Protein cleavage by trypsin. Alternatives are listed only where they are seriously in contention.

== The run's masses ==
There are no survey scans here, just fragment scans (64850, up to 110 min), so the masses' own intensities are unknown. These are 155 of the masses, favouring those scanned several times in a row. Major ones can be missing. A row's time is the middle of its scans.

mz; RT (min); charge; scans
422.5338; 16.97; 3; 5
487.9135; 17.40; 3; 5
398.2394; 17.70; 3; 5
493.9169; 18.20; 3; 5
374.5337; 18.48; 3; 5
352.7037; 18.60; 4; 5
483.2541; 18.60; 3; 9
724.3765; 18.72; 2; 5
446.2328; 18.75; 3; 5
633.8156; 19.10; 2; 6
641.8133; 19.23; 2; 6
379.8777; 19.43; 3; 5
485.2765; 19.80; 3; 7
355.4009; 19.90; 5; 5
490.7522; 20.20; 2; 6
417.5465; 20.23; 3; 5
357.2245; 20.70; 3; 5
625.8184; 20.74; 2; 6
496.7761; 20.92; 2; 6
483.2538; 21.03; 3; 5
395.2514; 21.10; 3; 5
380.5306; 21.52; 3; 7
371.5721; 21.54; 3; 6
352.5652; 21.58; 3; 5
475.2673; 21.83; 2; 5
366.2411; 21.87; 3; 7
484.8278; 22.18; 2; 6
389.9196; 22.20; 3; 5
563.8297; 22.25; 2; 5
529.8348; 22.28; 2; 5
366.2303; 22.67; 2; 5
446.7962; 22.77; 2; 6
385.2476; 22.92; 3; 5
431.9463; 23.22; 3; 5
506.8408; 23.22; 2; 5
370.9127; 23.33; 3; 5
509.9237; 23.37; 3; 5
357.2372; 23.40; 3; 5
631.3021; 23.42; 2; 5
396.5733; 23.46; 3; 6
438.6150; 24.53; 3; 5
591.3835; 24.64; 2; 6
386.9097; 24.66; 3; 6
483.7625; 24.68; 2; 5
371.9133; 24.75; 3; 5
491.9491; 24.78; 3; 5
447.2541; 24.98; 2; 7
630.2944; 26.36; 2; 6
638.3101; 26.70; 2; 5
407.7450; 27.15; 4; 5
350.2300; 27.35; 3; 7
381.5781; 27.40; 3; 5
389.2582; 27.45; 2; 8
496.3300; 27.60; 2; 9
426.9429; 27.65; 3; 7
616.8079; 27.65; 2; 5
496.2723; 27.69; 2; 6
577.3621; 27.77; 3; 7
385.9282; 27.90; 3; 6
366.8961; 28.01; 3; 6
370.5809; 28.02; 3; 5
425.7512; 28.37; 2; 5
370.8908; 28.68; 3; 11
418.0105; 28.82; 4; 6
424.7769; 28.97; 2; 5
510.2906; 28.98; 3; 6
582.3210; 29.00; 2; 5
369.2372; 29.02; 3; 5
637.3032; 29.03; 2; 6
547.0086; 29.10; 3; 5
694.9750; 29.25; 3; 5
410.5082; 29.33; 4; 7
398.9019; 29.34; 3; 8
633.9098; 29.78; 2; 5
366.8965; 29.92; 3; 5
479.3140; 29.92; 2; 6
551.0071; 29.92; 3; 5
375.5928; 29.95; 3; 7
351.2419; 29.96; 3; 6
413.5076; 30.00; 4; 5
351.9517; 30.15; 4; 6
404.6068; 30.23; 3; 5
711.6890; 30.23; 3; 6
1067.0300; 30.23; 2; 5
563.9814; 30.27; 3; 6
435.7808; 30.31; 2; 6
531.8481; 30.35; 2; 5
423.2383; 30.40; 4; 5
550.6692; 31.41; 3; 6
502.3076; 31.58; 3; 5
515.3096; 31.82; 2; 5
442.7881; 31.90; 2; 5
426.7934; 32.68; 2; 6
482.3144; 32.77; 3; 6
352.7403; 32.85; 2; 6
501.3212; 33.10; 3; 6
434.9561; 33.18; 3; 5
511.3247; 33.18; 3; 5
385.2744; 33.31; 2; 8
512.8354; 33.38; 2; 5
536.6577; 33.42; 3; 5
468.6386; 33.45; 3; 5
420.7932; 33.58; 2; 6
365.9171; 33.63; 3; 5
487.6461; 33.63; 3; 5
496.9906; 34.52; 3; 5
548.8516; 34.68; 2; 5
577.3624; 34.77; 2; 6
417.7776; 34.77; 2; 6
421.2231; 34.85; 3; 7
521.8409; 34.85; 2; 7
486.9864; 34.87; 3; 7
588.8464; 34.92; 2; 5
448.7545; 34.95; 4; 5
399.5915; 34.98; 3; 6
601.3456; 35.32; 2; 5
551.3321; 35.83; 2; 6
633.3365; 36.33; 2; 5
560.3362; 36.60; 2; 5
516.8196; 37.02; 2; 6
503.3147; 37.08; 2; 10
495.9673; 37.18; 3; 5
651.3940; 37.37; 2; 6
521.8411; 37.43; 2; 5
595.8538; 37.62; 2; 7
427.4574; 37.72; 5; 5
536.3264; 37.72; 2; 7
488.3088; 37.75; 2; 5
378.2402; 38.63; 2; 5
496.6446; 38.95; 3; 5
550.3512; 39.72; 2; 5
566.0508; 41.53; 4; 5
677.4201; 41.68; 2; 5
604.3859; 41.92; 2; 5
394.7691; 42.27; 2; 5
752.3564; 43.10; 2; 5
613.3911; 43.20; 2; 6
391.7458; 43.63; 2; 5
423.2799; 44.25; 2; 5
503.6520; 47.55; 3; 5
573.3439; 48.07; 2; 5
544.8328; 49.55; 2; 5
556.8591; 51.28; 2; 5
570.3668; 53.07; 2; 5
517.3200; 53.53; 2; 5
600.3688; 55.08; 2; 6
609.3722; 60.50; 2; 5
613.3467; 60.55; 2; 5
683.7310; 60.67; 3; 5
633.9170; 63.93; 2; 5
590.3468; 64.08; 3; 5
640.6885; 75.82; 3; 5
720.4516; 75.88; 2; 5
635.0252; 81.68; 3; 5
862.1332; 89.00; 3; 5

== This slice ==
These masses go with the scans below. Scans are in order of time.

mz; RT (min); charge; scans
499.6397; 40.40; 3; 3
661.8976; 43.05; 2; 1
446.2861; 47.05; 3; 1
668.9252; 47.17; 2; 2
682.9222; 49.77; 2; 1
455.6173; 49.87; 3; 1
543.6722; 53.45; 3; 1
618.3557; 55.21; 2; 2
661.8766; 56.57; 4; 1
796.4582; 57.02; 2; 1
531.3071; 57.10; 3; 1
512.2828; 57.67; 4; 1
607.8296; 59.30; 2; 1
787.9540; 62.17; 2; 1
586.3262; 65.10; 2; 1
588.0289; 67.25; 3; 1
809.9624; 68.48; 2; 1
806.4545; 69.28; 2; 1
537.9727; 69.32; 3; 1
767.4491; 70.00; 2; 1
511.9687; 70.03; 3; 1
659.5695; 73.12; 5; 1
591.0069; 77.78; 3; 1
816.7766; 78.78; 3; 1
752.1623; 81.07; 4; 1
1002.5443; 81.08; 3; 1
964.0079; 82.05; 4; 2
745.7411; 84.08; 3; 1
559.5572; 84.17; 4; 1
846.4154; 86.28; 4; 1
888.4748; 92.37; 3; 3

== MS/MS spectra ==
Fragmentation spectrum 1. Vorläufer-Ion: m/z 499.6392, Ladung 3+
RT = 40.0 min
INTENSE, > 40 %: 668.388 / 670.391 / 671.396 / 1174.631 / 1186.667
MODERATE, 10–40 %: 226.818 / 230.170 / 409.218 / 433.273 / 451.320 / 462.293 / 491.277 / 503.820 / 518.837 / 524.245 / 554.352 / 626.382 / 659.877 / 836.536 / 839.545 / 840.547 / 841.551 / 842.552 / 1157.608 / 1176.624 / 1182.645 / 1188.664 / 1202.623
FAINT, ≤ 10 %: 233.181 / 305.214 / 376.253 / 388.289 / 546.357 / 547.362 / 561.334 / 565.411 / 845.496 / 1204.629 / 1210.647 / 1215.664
Peak labels: y7(2+) (503.820); y8(2+) +D (561.334); b1 +[TMTpro]-A (376.253); b2 +D (491.277); b3(2+) +K[TMTpro] (462.293); b4(2+) +L (518.837); b5(2+) +A (554.352); b7(2+) +SG (626.382); cleaved tag (305.214)
Sequence: [TMTpro]-ADK[TMTpro]LASGAR
Reliability: 90%

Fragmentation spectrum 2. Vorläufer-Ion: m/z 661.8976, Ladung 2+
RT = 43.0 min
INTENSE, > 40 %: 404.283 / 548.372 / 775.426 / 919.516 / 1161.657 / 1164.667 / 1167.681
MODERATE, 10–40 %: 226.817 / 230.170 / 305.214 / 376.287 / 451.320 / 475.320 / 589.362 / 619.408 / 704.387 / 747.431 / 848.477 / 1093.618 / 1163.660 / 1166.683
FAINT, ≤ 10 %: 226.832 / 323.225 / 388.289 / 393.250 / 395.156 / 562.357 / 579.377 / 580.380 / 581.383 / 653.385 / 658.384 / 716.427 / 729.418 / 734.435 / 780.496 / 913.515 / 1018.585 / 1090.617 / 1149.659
Peak labels: y1 +K[TMTpro] (451.320); y2 +P (548.372); y3 +A (619.408); y4 +D (734.435); y5 +N (848.477); y6 +A (919.516); b1 +[TMTpro]-V (404.283); b2 +A (475.320); b3 +N (589.362); b4 +D (704.387); b5 +A (775.426); y4-18 (716.427); a1 (376.287); a5 (747.431); p-17(2+) (653.385); cleaved tag (305.214)
Sequence: [TMTpro]-VANDAPK[TMTpro]
Reliability: 99%

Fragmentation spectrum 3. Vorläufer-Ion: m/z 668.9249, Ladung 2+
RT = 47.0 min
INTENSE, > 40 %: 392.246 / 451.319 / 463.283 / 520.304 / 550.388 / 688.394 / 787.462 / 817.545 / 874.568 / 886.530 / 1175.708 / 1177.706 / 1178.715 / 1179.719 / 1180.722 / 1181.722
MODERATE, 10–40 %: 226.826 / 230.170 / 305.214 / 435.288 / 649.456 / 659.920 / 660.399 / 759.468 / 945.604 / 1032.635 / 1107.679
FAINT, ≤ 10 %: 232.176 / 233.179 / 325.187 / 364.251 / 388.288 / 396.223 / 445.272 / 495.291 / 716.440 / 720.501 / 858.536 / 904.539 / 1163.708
Peak labels: y1 +K[TMTpro] (451.319); y2 +V (550.388); y3 +V (649.456); y5 +PA (817.545); y6 +G (874.568); y7 +A (945.604); b1 +[TMTpro]-S (392.246); b2 +A (463.283); b3 +G (520.304); b5 +PA (688.394); b6 +V (787.462); b7 +V (886.530); b2-18 (445.272); a1 (364.251); a2 (435.288); a5 (660.399); a6 (759.468); a7 (858.536); p-18(2+) (659.920); internal GPAV (325.187); cleaved tag (305.214)
Sequence: [TMTpro]-SAGPAVVK[TMTpro]
Reliability: 99%

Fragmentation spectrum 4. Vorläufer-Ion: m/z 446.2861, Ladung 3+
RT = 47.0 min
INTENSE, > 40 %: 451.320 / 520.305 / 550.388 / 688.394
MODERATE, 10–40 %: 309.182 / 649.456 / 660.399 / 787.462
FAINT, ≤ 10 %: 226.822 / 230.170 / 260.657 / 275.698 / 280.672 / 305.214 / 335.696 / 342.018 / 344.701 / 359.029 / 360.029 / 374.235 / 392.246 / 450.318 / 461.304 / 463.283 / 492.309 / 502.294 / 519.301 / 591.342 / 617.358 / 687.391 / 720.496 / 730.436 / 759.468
Same neutral mass as scan 3, at another charge and at about the same time. The peaks in common include that scan's b1, b2, b3, b5, b6, y1, y2 and y3.
Peak labels: y1 +K[TMTpro] (451.320); y2 +V (550.388); y2(2+) (275.698); y3 +V (649.456); y4 +A (720.496); b1 +[TMTpro]-S (392.246); b2 +A (463.283); b3 +G (520.305); b4 +P (617.358); b5 +A (688.394); b6 +V (787.462); b3-18 (502.294); a3 (492.309); a5 (660.399); a6 (759.468); cleaved tag (305.214)
Sequence: [TMTpro]-SAGPAVVK[TMTpro]
Reliability: 99%

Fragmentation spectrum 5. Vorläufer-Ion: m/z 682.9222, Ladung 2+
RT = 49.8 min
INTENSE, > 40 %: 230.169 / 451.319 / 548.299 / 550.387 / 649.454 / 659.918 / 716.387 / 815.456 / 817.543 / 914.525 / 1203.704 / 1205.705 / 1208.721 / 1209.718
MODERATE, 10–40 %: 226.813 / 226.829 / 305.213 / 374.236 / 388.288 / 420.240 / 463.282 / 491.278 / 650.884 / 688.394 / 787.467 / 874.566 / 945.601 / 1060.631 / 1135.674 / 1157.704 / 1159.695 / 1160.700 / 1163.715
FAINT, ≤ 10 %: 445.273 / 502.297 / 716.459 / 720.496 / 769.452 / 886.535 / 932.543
Against scan 4, the neutral mass is about 27.99 Da heavier. Shared peaks include scan 4's y1, y2, y3 and y4. Moved by the same mass: that scan's b1 to 420.240, b2 to 491.278, b3 to 548.299, b5 to 716.387, b6 to 815.456.
Peak labels: y1 +K[TMTpro] (451.319); y2 +V (550.387); y3 +V (649.454); y4 +A (720.496); y5 +P (817.543); y6 +G (874.566); y7 +A (945.601); b1 +[TMTpro]-S[Formyl] (420.240); b2 +A (491.278); b3 +G (548.299); b5 +PA (716.387); b6 +V (815.456); b7 +V (914.525); a2 (463.282); a5 (688.394); a6 (787.467); a7 (886.535); cleaved tag (305.213)
Sequence: [TMTpro]-S[Formyl]AGPAVVK[TMTpro]
Reliability: 90%

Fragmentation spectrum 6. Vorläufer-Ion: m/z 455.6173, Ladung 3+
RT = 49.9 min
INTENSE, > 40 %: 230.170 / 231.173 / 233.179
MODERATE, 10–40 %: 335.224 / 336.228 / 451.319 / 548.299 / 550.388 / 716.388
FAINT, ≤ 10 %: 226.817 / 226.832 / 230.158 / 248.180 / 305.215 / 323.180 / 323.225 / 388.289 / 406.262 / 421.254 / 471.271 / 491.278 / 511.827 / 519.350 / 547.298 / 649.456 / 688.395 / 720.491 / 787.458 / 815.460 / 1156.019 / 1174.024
The same neutral mass as scan 5, in a different charge state and at about the same time. Shared peaks include scan 5's b2, b3, b5, b6, y1, y2, y3 and y4.
Peak labels: y1 +K[TMTpro] (451.319); y2 +V (550.388); y3 +V (649.456); y4 +A (720.491); b2 +[TMTpro]-S[Formyl]A (491.278); b3 +G (548.299); b5 +PA (716.388); b6 +V (815.460); a5 (688.395); a6 (787.458); cleaved tag (305.215)
Sequence: [TMTpro]-S[Formyl]AGPAVVK[TMTpro]
Reliability: 90%

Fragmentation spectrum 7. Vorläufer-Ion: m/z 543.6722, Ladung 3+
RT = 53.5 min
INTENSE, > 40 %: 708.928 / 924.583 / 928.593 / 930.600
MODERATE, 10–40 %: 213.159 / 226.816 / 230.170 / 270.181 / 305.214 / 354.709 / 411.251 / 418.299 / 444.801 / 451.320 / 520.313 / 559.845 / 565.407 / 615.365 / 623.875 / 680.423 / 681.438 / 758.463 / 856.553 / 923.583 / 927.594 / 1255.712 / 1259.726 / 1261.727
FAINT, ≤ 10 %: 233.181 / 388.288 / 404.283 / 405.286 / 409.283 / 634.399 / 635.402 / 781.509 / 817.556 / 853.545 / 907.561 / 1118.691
Peak labels: -
Sequence: not identified

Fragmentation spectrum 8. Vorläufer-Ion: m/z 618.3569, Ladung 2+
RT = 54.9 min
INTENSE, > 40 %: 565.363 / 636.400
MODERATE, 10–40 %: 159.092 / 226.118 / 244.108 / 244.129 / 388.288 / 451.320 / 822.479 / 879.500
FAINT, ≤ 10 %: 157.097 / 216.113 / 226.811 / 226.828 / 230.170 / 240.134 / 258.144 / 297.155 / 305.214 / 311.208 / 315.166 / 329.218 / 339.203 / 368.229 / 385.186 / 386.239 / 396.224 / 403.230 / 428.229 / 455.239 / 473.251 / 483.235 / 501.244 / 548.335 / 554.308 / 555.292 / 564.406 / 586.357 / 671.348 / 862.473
Peak labels: y1 +K[TMTpro] (451.320); y2 +N (565.363); y3 +A (636.400); y4 +W (822.479); y5 +G (879.500); b2 +VG (157.097); b3 +S (244.129); b7 (671.348); y2-17 (548.335); y4-17(2+) (403.230); y5-17 (862.473); b3-18 (226.118); b4-18 (339.203); b5-18 (396.224); internal GW-28 (216.113); internal GSL-18 (240.134); internal GW (244.108); internal GSL (258.144); internal GSLG (315.166); internal LGWA (428.229); Imm-W (159.092); cleaved tag (305.214)
Sequence: VGSLGWANK[TMTpro]
Reliability: 99%

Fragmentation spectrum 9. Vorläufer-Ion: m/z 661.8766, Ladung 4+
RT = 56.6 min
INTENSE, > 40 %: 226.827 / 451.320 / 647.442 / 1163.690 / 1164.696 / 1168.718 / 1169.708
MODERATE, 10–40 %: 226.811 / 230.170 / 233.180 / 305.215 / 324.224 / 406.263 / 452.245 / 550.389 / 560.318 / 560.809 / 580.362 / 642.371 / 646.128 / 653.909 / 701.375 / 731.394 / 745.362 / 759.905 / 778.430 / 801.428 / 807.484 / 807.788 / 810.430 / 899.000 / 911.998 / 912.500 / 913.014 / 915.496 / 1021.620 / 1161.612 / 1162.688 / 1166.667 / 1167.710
Peak labels: y1 +K[TMTpro] (451.320); y2 +V (550.389); y3 +P (647.442); y3(2+) (324.224); b7(2+) (560.318); b10(2+) +LNN[Deamidated] (731.394); b11(2+) +G (759.905); b12(2+) +T (810.430); b8-64 (1168.718); b12-18(2+) (801.428); cleaved tag (305.215)
Sequence: [TMTpro]-RNM[Oxidation]INVALNN[Deamidated]GTLQHPVK[TMTpro]
Reliability: 50%
Next best: [TMTpro]-RN[Deamidated]M[Oxidation]INVALNNGTLQHPVK[TMTpro] (15%); [TMTpro]-RNM[Oxidation]IN[Deamidated]VALNNGTLQHPVK[TMTpro] (15%); [TMTpro]-RNM[Oxidation]INVALN[Deamidated]NGTLQHPVK[TMTpro] (10%)
The doubt is over which residue is modified.

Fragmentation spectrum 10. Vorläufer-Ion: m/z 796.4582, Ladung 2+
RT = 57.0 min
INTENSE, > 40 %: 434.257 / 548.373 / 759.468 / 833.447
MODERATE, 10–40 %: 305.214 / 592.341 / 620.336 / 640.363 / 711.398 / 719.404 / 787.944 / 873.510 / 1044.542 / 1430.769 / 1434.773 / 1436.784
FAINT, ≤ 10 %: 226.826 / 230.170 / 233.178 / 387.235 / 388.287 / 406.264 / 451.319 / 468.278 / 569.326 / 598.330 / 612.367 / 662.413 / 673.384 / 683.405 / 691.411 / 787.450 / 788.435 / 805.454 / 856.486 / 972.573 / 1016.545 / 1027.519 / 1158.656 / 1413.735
Peak labels: y1 +K[TMTpro] (451.319); y2 +P (548.373); y3 +N (662.413); y4 +P (759.468); y5 +N (873.510); y6 +V (972.573); y7 +W (1158.656); b1 +[TMTpro]-E (434.257); b2 +W (620.336); b3 +V (719.404); b4 +N (833.447); b6 +PN (1044.542); y5-17 (856.486); b6-17 (1027.519); a1 (406.264); a2 (592.341); a3 (691.411); a4 (805.454); a6 (1016.545); p-18(2+) (787.450); p-17(2+) (787.944); cleaved tag (305.214)
Sequence: [TMTpro]-EWVNPNPK[TMTpro]
Reliability: 99%

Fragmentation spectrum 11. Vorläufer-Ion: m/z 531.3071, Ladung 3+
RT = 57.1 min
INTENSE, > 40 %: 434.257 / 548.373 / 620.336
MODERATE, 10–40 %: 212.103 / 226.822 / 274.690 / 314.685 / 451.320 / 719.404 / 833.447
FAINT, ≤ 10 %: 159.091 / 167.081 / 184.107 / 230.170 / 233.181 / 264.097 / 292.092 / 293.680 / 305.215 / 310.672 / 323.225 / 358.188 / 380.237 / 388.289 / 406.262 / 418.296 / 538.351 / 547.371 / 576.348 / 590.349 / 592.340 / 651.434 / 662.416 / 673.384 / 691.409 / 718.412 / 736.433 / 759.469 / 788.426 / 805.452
Same neutral mass as scan 10, at another charge and at about the same time. The peaks in common include that scan's b1, b2, b3, b4, y1, y2, y3 and y4.
Peak labels: y1 +K[TMTpro] (451.320); y2 +P (548.373); y2(2+) (274.690); y3 +N (662.416); y4 +P (759.469); y4(2+) (380.237); b1 +[TMTpro]-E (434.257); b2 +W (620.336); b3 +V (719.404); b4 +N (833.447); a1 (406.262); a2 (592.340); a3 (691.409); a4 (805.452); internal NP-28 (184.107); internal NP (212.103); Imm-W (159.091); cleaved tag (305.215)
Sequence: [TMTpro]-EWVNPNPK[TMTpro]
Reliability: 99%

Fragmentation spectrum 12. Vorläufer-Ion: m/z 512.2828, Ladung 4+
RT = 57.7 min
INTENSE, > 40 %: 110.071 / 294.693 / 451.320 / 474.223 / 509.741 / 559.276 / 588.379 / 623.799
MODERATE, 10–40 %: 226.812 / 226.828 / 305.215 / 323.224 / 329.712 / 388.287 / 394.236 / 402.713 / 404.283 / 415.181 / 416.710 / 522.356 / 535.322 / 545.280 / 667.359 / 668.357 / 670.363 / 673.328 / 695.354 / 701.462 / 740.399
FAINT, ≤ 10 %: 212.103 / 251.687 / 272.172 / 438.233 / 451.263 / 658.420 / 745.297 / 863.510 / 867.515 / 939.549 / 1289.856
Peak labels: y1 +K[TMTpro] (451.320); y2 +H (588.379); y2(2+) (294.693); y3 +L (701.462); y9(3+) (451.263); b1 +[TMTpro]-V (404.283); b2 +M (535.322); b3 +C[Carbamidomethyl] (695.354); b4(2+) +H (416.710); b5(2+) +D (474.223); b6(2+) +A (509.741); b7(2+) +V (559.276); b8(2+) +E (623.799); b9(2+) +V (673.328); a3 (667.359); internal DAVE (415.181); Imm-H (110.071); cleaved tag (305.215)
Sequence: [TMTpro]-VMC[Carbamidomethyl]HDAVEVLHK[TMTpro]
Reliability: 99%

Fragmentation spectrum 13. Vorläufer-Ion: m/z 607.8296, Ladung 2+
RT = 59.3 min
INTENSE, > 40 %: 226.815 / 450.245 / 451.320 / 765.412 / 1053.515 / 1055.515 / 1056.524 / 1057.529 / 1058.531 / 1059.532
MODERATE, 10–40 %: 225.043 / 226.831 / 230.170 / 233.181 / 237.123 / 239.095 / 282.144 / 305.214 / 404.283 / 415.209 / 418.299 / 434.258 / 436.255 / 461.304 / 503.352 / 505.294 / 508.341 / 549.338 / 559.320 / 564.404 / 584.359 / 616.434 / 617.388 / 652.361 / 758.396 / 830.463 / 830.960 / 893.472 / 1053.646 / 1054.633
Peak labels: y3 +QFR (450.245); b1 +[TMTpro]-M (436.255); b2 +I (549.338); b4 +TD (765.412); b5 +Q (893.472); cleaved tag (305.214)
Sequence: [TMTpro]-MITDQFR
Reliability: 90%

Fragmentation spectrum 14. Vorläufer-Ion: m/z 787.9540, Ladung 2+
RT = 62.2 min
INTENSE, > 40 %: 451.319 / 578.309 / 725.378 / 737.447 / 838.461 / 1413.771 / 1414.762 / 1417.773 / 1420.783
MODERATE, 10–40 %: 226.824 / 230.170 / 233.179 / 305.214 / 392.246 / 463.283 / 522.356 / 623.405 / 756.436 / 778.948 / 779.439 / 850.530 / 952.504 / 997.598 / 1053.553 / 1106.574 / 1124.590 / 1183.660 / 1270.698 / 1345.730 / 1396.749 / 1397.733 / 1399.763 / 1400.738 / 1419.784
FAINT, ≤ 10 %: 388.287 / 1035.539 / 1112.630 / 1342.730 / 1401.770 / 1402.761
Peak labels: y1 +K[TMTpro] (451.319); y2 +A (522.356); y3 +T (623.405); y4 +N (737.447); y5 +L (850.530); y6 +F (997.598); y7 +D (1112.630); y8 +A (1183.660); b1 +[TMTpro]-S (392.246); b2 +A (463.283); b3 +D (578.309); b4 +F (725.378); b5 +L (838.461); b6 +N (952.504); b7 +T (1053.553); b8 +A (1124.590); b7-18 (1035.539); b8-18 (1106.574); p-18(2+) (778.948); p-17(2+) (779.439); cleaved tag (305.214)
Sequence: [TMTpro]-SADFLNTAK[TMTpro]
Reliability: 99%

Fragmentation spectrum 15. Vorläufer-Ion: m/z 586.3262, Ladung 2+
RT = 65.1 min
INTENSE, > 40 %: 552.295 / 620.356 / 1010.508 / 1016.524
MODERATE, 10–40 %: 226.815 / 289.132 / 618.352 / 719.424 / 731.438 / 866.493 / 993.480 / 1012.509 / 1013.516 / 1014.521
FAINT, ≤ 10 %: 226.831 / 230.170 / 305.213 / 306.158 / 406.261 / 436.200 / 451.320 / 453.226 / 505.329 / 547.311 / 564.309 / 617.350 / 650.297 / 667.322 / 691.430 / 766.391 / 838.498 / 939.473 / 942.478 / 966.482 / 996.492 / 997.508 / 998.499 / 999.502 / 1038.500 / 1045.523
Peak labels: y2 +MR (306.158); y3 +F (453.226); y4 +V (552.295); y5 +D (667.322); y6 +V (766.391); b1 +[TMTpro]-T (406.261); b2 +V (505.329); b3 +D (620.356); b4 +V (719.424); b5 +F (866.493); y2-17 (289.132); y3-17 (436.200); y5-17 (650.297); a4 (691.430); a5 (838.498); cleaved tag (305.213)
Sequence: [TMTpro]-TVDVFMR
Reliability: 98%

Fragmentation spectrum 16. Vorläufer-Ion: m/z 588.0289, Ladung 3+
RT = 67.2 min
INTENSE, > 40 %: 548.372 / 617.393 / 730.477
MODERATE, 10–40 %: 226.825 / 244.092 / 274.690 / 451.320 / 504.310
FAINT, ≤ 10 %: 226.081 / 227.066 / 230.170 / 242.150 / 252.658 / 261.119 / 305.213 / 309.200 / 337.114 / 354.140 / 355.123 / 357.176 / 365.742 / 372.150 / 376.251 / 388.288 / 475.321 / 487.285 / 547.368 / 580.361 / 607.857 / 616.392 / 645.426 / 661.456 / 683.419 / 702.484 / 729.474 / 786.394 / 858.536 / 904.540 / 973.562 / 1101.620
Peak labels: y1 +K[TMTpro] (451.320); y2 +P (548.372); y2(2+) (274.690); y3 +L (661.456); y5 +DQ (904.540); b1 +[TMTpro]-A (376.251); b2 +Q (504.310); b3 +L (617.393); b4 +I (730.477); b5 +Q (858.536); b6 +D (973.562); b7 +Q (1101.620); b2-17 (487.285); a4 (702.484); internal QL (242.150); internal QD (244.092); internal IQD (357.176); internal QDQ (372.150); cleaved tag (305.213)
Sequence: [TMTpro]-AQLIQDQLPK[TMTpro]
Reliability: 99%

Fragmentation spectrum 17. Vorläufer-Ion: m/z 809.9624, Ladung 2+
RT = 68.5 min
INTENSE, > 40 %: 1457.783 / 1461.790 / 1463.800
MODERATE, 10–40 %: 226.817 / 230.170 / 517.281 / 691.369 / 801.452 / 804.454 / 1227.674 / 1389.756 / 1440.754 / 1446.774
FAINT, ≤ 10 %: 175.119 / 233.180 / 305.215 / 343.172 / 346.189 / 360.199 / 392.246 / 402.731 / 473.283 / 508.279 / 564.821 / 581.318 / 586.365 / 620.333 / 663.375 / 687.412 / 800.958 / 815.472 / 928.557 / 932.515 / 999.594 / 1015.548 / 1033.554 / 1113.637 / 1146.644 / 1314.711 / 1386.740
Peak labels: y1 +R (175.119); y3 +NA (360.199); y4 +I (473.283); y5 +I (586.365); y6 +T (687.412); y7 +Q (815.472); y8 +L (928.557); y9 +A (999.594); y10 +N (1113.637); y11 +N (1227.674); b1 +[TMTpro]-S (392.246); b3 +NN (620.333); b4 +A (691.369); b5 +L (804.454); b6 +Q (932.515); b7 +T (1033.554); b8 +I (1146.644); y3-17 (343.172); b7-18 (1015.548); a4 (663.375); p-18(2+) (800.958); p-17(2+) (801.452); cleaved tag (305.215)
Sequence: [TMTpro]-SNNALQTIINAR
Reliability: 99%

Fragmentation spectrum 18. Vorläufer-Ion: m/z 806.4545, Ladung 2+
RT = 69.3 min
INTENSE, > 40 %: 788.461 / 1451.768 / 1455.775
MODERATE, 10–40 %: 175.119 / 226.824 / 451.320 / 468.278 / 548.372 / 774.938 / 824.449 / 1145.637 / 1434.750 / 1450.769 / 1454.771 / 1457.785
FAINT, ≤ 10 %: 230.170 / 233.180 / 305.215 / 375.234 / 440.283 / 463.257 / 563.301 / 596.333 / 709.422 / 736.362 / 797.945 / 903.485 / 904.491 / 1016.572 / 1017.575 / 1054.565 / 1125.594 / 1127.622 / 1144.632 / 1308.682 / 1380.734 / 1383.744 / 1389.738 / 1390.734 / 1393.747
Peak labels: y1 +R (175.119); y3 +SL (375.234); y7 (788.461); y8 +D (903.485); y9 +L (1016.572); y10 +Q (1144.632); b1 +[TMTpro]-Y (468.278); b2 +Q (596.333); b3 +L (709.422); b4 +D (824.449); a1 (440.283); p-17(2+) (797.945); cleaved tag (305.215)
Sequence: [TMTpro]-YQLDTQALSLR
Reliability: 99%

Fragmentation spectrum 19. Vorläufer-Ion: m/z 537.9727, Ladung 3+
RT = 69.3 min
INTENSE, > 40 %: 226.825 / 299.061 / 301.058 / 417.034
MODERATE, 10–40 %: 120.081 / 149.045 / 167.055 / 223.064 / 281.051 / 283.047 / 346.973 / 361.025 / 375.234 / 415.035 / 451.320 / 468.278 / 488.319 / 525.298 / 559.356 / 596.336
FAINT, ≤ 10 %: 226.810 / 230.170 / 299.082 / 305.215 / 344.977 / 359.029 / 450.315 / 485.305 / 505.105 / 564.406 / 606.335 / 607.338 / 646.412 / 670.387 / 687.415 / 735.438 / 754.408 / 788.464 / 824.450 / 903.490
Same neutral mass as scan 18, in a different charge state and at about the same time. Recurring here: scan 18's b1, b2, b4, y3, y7 and y8.
Peak labels: y3 +SLR (375.234); y4 +L (488.319); y5 +A (559.356); y6 +Q (687.415); y7 +T (788.464); y8 +D (903.490); b1 +[TMTpro]-Y (468.278); b2 +Q (596.336); b4 +LD (824.450); y6-17 (670.387); cleaved tag (305.215)
Sequence: [TMTpro]-YQLDTQALSLR
Reliability: 99%

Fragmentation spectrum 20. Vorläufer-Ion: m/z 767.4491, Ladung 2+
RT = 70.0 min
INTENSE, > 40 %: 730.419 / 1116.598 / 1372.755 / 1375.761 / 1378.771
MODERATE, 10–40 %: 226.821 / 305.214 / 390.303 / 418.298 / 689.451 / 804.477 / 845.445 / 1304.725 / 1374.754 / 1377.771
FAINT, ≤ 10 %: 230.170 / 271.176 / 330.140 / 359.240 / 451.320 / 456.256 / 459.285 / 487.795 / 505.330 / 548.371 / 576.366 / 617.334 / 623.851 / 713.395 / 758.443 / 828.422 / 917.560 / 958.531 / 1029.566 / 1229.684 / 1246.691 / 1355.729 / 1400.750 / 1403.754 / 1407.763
Peak labels: y3 +AIR (359.240); y6 +GSN (617.334); y7 +I (730.419); y8 +D (845.445); y9 +I (958.531); y10 +A (1029.566); y11 +S (1116.598); b1 +[TMTpro]-I (418.298); b2 +S (505.330); b3 +A (576.366); b4 +I (689.451); b5 +D (804.477); b6 +I (917.560); b10 (1246.691); y2-17 (271.176); y4-17 (456.256); y7-17 (713.395); y8-17 (828.422); a1 (390.303); a3 (548.371); p-18(2+) (758.443); internal GSNA (330.140); cleaved tag (305.214)
Sequence: [TMTpro]-ISAIDIGSNAIR
Reliability: 80%
Next best: [TMTpro]-LSAIDIGSNAIR (15%)
The sequence fits with Ile and with Leu.

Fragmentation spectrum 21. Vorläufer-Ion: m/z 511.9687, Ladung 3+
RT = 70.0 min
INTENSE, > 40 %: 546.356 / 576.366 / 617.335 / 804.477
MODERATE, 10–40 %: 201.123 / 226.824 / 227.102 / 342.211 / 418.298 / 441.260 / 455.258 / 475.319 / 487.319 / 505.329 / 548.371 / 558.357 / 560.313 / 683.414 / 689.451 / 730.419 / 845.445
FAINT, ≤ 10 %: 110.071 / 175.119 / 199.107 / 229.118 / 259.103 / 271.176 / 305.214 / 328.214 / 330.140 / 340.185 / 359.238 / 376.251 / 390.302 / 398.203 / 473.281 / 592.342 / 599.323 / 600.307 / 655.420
Peak labels: y1 +R (175.119); y3 +AI (359.238); y4 +N (473.281); y5 +S (560.313); y6 +G (617.335); y7 +I (730.419); y8 +D (845.445); b1 +[TMTpro]-I (418.298); b2 +S (505.329); b3 +A (576.366); b4 +I (689.451); b5 +D (804.477); y2-17 (271.176); y3-17 (342.211); y6-18 (599.323); y6-17 (600.307); b2-18 (487.319); b3-18 (558.357); a1 (390.302); a3 (548.371); internal ID-28 (201.123); internal ID (229.118); internal GSN (259.103); internal GSNA (330.140); cleaved tag (305.214)
Sequence: [TMTpro]-ISAIDIGSNAIR
Reliability: 80%
Next best: [TMTpro]-LSAIDIGSNAIR (15%)
The sequence fits with Ile and with Leu.

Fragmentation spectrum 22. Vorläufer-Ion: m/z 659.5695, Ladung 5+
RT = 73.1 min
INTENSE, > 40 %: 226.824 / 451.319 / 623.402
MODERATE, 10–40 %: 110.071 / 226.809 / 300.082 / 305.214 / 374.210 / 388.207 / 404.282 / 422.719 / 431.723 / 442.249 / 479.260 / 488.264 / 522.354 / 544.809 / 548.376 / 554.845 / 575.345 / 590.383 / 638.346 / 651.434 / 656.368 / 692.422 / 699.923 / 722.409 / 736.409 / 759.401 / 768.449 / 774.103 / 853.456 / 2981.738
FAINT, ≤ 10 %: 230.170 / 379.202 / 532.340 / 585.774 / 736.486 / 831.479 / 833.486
Peak labels: y1 +K[TMTpro] (451.319); y3 +SL (651.434); y7(2+) (699.923); y8(2+) +H (768.449); b3 +[TMTpro]-MTT (638.346); b4(2+) +H (388.207); b5(2+) +S (431.723); b6(2+) +L (488.264); b7(2+) +L (544.809); b4-18(2+) (379.202); b5-18(2+) (422.719); b6-18(2+) (479.260); Imm-H (110.071); cleaved tag (305.214)
Sequence: [TMTpro]-MTTHSLLIADELEHK[TMTpro]DEASLK[TMTpro]
Reliability: 90%
Looks chimeric with: [TMTpro]-VGNFMDDSAITAK[TMTpro]/3 at m/z 659.69, with y2 (522.354); b3 (575.345); y3 (623.402); b4 (722.409); y4 (736.486); b5 (853.456)

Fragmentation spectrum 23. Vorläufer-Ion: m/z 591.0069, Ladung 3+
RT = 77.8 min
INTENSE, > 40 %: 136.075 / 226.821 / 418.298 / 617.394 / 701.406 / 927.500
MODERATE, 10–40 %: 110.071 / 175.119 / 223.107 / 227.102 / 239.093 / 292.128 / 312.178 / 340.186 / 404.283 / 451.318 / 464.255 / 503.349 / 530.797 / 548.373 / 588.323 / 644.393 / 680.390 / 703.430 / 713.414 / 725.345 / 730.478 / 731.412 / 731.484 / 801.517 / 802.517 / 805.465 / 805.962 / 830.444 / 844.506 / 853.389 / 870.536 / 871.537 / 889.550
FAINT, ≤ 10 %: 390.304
Peak labels: y1 +R (175.119); y2 +H (312.178); y4 +YL (588.323); y5 +I (701.406); y6 +E (830.444); y7 +P (927.500); y7(2+) (464.255); b1 +[TMTpro]-L (418.298); b3 +PE (644.393); b5 +SL (844.506); b4-18 (713.414); a1 (390.304); internal PE (227.102); internal LPE (340.186); Imm-H (110.071); Imm-Y (136.075)
Sequence: [TMTpro]-LPESLPEIYLHR
Reliability: 99%

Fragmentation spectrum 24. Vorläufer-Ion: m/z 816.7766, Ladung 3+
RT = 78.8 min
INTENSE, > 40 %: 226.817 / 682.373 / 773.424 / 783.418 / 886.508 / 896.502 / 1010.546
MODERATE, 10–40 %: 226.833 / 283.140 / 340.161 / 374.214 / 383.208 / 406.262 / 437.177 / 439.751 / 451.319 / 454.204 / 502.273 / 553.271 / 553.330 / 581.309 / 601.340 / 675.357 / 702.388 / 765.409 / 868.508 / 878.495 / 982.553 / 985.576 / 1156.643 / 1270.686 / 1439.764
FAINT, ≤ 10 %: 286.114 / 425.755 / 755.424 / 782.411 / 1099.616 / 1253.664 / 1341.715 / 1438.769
Peak labels: y4 (374.214); y5 +Q (502.273); y6 +V (601.340); y7 +T (702.388); y8 +A (773.424); y9 +L (886.508); y10 +V (985.576); y11 +N (1099.616); y12 +G (1156.643); y13 +N (1270.686); y14 +A (1341.715); y15 +P (1438.769); b1 +[TMTpro]-T (406.262); b2 +F (553.330); b3 +E (682.373); b4 +T (783.418); b5 +I (896.502); b6 +N (1010.546); y13-17 (1253.664); b4-18 (765.409); b5-18 (878.495); a4 (755.424); a5 (868.508); a6 (982.553); internal NPA (283.140); internal NGN (286.114); internal PANG (340.161); internal PANGN (454.204); internal PANGNV (553.271)
Sequence: [TMTpro]-TFETINPANGNVLATVQAAGR
Reliability: 99%

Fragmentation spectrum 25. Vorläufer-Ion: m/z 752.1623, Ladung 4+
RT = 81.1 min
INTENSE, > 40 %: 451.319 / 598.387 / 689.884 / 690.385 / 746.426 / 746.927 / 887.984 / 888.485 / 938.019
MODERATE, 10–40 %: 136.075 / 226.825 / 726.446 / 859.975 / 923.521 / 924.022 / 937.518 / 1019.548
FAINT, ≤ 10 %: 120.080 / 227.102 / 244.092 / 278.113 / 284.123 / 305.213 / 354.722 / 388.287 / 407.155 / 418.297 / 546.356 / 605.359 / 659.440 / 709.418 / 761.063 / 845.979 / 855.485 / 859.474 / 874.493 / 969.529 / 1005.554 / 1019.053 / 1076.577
Peak labels: y1 +K[TMTpro] (451.319); y2 +F (598.387); y3 +Q (726.446); y4 +E (855.485); y5 +N (969.529); b1 +[TMTpro]-I (418.297); b2 +Q (546.356); b3 +L (659.440); b9(2+) (689.884); b10(2+) +L (746.426); b12(2+) +PE (859.474); b13(2+) +G (887.984); b14(2+) +V (937.518); b15(2+) +Y (1019.053); y3-17 (709.418); internal PE (227.102); internal NE (244.092); internal YN (278.113); internal PEG (284.123); internal YNE (407.155); Imm-F (120.080); Imm-Y (136.075); cleaved tag (305.213); b9(2+) 13C (690.385); b10(2+) 13C (746.927); b13(2+) 13C (888.485); b14(2+) 13C (938.019); b15(2+) 13C (1019.548)
Sequence: [TMTpro]-IQLYVARDDLPEGVYNEQFK[TMTpro]
Reliability: 99%

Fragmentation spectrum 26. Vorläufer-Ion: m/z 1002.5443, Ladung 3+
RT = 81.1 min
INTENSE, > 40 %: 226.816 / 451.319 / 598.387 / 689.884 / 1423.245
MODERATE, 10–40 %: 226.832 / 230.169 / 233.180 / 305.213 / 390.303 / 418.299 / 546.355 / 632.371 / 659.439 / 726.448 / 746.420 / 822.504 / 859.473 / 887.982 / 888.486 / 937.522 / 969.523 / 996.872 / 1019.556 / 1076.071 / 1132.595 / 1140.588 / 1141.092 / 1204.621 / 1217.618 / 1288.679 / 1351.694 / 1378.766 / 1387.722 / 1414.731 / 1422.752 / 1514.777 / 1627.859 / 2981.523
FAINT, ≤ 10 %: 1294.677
Same neutral mass as scan 25, at another charge and at about the same time. The peaks in common include that scan's b10(2+), b12(2+), b13(2+), b14(2+), y1, y2, y3 and y5.
Peak labels: y1 +K[TMTpro] (451.319); y2 +F (598.387); y3 +Q (726.448); y5 +NE (969.523); y6 +Y (1132.595); y8 +GV (1288.679); y10 +PE (1514.777); y11 +L (1627.859); y19(2+) (1294.677); b1 +[TMTpro]-I (418.299); b2 +Q (546.355); b3 +L (659.439); b4 +Y (822.504); b8(2+) (632.371); b9 +D (1378.766); b9(2+) (689.884); b10(2+) +L (746.420); b12(2+) +PE (859.473); b13(2+) +G (887.982); b14(2+) +V (937.522); b16(2+) +YN (1076.071); b17(2+) +E (1140.588); b18(2+) +Q (1204.621); a1 (390.303); p-17(3+) (996.872); cleaved tag (305.213); b13(2+) 13C (888.486); b17(2+) 13C (1141.092)
Sequence: [TMTpro]-IQLYVARDDLPEGVYNEQFK[TMTpro]
Reliability: 99%

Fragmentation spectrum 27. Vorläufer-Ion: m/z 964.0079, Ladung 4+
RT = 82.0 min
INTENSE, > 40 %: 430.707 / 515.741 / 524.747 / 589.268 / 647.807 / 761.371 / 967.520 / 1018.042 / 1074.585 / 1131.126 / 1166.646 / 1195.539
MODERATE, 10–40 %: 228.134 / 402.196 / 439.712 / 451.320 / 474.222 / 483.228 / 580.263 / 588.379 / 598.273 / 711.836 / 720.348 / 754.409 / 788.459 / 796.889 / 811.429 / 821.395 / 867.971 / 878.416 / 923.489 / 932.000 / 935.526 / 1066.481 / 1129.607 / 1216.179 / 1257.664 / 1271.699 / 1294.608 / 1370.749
Peak labels: y1 +K[TMTpro] (451.320); y2 +H (588.379); y4 +AE (788.459); y5 +F (935.526); y7 +GH (1129.607); y8 +Q (1257.664); y9 +L (1370.749); y10(2+) +H (754.409); y11(2+) +N (811.429); y12(2+) +I (867.971); y13(2+) +Q (932.000); y14(2+) +A (967.520); y15(2+) +T (1018.042); y16(2+) +L (1074.585); y17(2+) +L (1131.126); y18(2+) +A (1166.646); y19(2+) +V (1216.179); b4 (720.348); b5 +T (821.395); b6 +G (878.416); b9 +STE (1195.539); b10 +V (1294.608); y13-17(2+) (923.489); y20-17(2+) (1271.699); internal VQ (228.134)
Sequence: [TMTpro]-DANDTGSTEVQVALLTAQINHLQGHFAEHK[TMTpro]
Reliability: 99%

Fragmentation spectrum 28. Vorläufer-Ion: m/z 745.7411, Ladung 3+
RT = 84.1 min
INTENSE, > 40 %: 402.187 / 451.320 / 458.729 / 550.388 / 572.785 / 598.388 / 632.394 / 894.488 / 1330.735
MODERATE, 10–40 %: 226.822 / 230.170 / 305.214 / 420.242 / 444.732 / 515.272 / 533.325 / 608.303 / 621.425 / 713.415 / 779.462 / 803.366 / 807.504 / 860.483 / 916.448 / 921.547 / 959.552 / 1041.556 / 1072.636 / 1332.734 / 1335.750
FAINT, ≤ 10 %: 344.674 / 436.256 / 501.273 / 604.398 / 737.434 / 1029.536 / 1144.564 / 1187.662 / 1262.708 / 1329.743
Peak labels: y1 +K[TMTpro] (451.320); y2 +V (550.388); y3 +A (621.425); y4 +W (807.504); y5 +N (921.547); b1 +[TMTpro]-M (436.256); b3(2+) +HD (344.674); b4 +D (803.366); b4(2+) (402.187); b5 +L (916.448); b5(2+) (458.729); b6 +I (1029.536); b6(2+) (515.272); b7 +D (1144.564); b7(2+) (572.785); b8(2+) +A (608.303); y3-17 (604.398); cleaved tag (305.214)
Sequence: [TMTpro]-MHDDLIDAVNWAVK[TMTpro]
Reliability: 99%

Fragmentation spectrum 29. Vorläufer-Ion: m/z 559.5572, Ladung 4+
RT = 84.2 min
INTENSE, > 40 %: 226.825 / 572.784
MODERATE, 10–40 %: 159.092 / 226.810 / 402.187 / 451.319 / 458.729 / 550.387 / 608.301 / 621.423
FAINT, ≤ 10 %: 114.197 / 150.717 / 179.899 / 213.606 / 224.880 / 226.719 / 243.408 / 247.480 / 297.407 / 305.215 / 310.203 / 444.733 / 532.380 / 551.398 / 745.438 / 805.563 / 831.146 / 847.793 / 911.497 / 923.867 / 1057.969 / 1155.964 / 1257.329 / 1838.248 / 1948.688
Same neutral mass as scan 28, at another charge and at about the same time. Shared peaks include that scan's b4(2+), b5(2+), b7(2+), b8(2+), y1, y2 and y3.
Peak labels: y1 +K[TMTpro] (451.319); y2 +V (550.387); y3 +A (621.423); b4(2+) (402.187); b5(2+) +L (458.729); b7(2+) +ID (572.784); b8(2+) +A (608.301); y2-18 (532.380); Imm-W (159.092); cleaved tag (305.215)
Sequence: [TMTpro]-MHDDLIDAVNWAVK[TMTpro]
Reliability: 99%

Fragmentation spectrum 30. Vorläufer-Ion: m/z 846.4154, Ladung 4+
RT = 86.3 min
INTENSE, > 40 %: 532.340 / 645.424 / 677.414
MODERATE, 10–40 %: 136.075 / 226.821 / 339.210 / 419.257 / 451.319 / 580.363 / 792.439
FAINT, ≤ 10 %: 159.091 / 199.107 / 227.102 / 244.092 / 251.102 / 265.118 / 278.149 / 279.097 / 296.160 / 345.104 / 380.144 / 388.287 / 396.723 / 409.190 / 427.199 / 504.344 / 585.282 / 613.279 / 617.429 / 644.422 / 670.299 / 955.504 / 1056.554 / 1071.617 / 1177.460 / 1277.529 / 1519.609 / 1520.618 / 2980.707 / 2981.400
Peak labels: y1 +K[TMTpro] (451.319); y2 +E (580.363); y3 +P (677.414); y3(2+) (339.210); y4 +D (792.439); y4(2+) (396.723); y5 +Y (955.504); y6 +T (1056.554); b1 +[TMTpro]-N (419.257); b2 +L (532.340); b3 +I (645.424); b7 (1071.617); a2 (504.344); a3 (617.429); internal PT (199.107); internal PE (227.102); internal QD (244.092); internal DY-28 (251.102); internal YT (265.118); internal PPT-18 (278.149); internal DY (279.097); internal PPT (296.160); internal NDD (345.104); internal DYT (380.144); internal PPTM (427.199); internal PPTMW (613.279); internal PPTMWG (670.299); Imm-Y (136.075); Imm-W (159.091)
Sequence: [TMTpro]-NLIPPTMWGYNDDVQDYTYDPEK[TMTpro]
Reliability: 90%

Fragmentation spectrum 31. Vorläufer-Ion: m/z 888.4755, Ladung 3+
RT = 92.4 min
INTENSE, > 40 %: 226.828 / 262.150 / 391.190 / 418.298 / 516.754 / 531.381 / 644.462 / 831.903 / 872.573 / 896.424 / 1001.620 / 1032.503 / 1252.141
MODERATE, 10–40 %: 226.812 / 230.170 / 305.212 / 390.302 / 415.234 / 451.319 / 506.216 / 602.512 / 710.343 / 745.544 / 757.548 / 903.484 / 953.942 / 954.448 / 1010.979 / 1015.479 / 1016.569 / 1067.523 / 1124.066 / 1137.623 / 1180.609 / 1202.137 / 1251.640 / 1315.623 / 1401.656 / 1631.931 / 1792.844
Peak labels: y2 +SR (262.150); y3 +E (391.190); y4 +D (506.216); y8 (1032.503); y8(2+) (516.754); y14(2+) (831.903); y15(2+) +E (896.424); y16(2+) +D (953.942); b1 +[TMTpro]-L (418.298); b2 +L (531.381); b3 +L (644.462); b4 +L (757.548); b5 +D (872.573); b6 +E (1001.620); b12 (1631.931); y8-17 (1015.479); y12-17 (1401.656); a1 (390.302); cleaved tag (305.212); y16(2+) 13C (954.448)
Sequence: [TMTpro]-LLLLDEPFSALDQELRDESR
Reliability: 99%

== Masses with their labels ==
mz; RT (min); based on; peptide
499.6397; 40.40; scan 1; [TMTpro]-ADK[TMTpro]LASGAR
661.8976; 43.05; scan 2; [TMTpro]-VANDAPK[TMTpro]
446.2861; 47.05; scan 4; [TMTpro]-SAGPAVVK[TMTpro]
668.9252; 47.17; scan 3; [TMTpro]-SAGPAVVK[TMTpro]
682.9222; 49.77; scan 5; [TMTpro]-S[Formyl]AGPAVVK[TMTpro]
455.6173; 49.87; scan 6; [TMTpro]-S[Formyl]AGPAVVK[TMTpro]
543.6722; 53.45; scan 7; unknown
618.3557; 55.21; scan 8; VGSLGWANK[TMTpro]
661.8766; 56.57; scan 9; [TMTpro]-RNM[Oxidation]INVALNN[Deamidated]GTLQHPVK[TMTpro] (site uncertain)
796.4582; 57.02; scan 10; [TMTpro]-EWVNPNPK[TMTpro]
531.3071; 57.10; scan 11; [TMTpro]-EWVNPNPK[TMTpro]
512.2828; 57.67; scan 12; [TMTpro]-VMC[Carbamidomethyl]HDAVEVLHK[TMTpro]
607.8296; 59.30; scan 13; [TMTpro]-MITDQFR
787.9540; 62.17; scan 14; [TMTpro]-SADFLNTAK[TMTpro]
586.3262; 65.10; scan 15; [TMTpro]-TVDVFMR
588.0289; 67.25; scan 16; [TMTpro]-AQLIQDQLPK[TMTpro]
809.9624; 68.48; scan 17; [TMTpro]-SNNALQTIINAR
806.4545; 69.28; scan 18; [TMTpro]-YQLDTQALSLR
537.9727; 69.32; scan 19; [TMTpro]-YQLDTQALSLR
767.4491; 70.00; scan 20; [TMTpro]-ISAIDIGSNAIR (I or L uncertain)
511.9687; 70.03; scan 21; [TMTpro]-ISAIDIGSNAIR (I or L uncertain)
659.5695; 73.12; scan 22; [TMTpro]-MTTHSLLIADELEHK[TMTpro]DEASLK[TMTpro]
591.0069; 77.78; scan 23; [TMTpro]-LPESLPEIYLHR
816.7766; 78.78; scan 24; [TMTpro]-TFETINPANGNVLATVQAAGR
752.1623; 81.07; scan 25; [TMTpro]-IQLYVARDDLPEGVYNEQFK[TMTpro]
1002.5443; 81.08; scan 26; [TMTpro]-IQLYVARDDLPEGVYNEQFK[TMTpro]
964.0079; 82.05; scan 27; [TMTpro]-DANDTGSTEVQVALLTAQINHLQGHFAEHK[TMTpro]
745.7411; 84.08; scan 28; [TMTpro]-MHDDLIDAVNWAVK[TMTpro]
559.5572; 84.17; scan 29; [TMTpro]-MHDDLIDAVNWAVK[TMTpro]
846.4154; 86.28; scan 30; [TMTpro]-NLIPPTMWGYNDDVQDYTYDPEK[TMTpro]
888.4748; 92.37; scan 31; [TMTpro]-LLLLDEPFSALDQELRDESR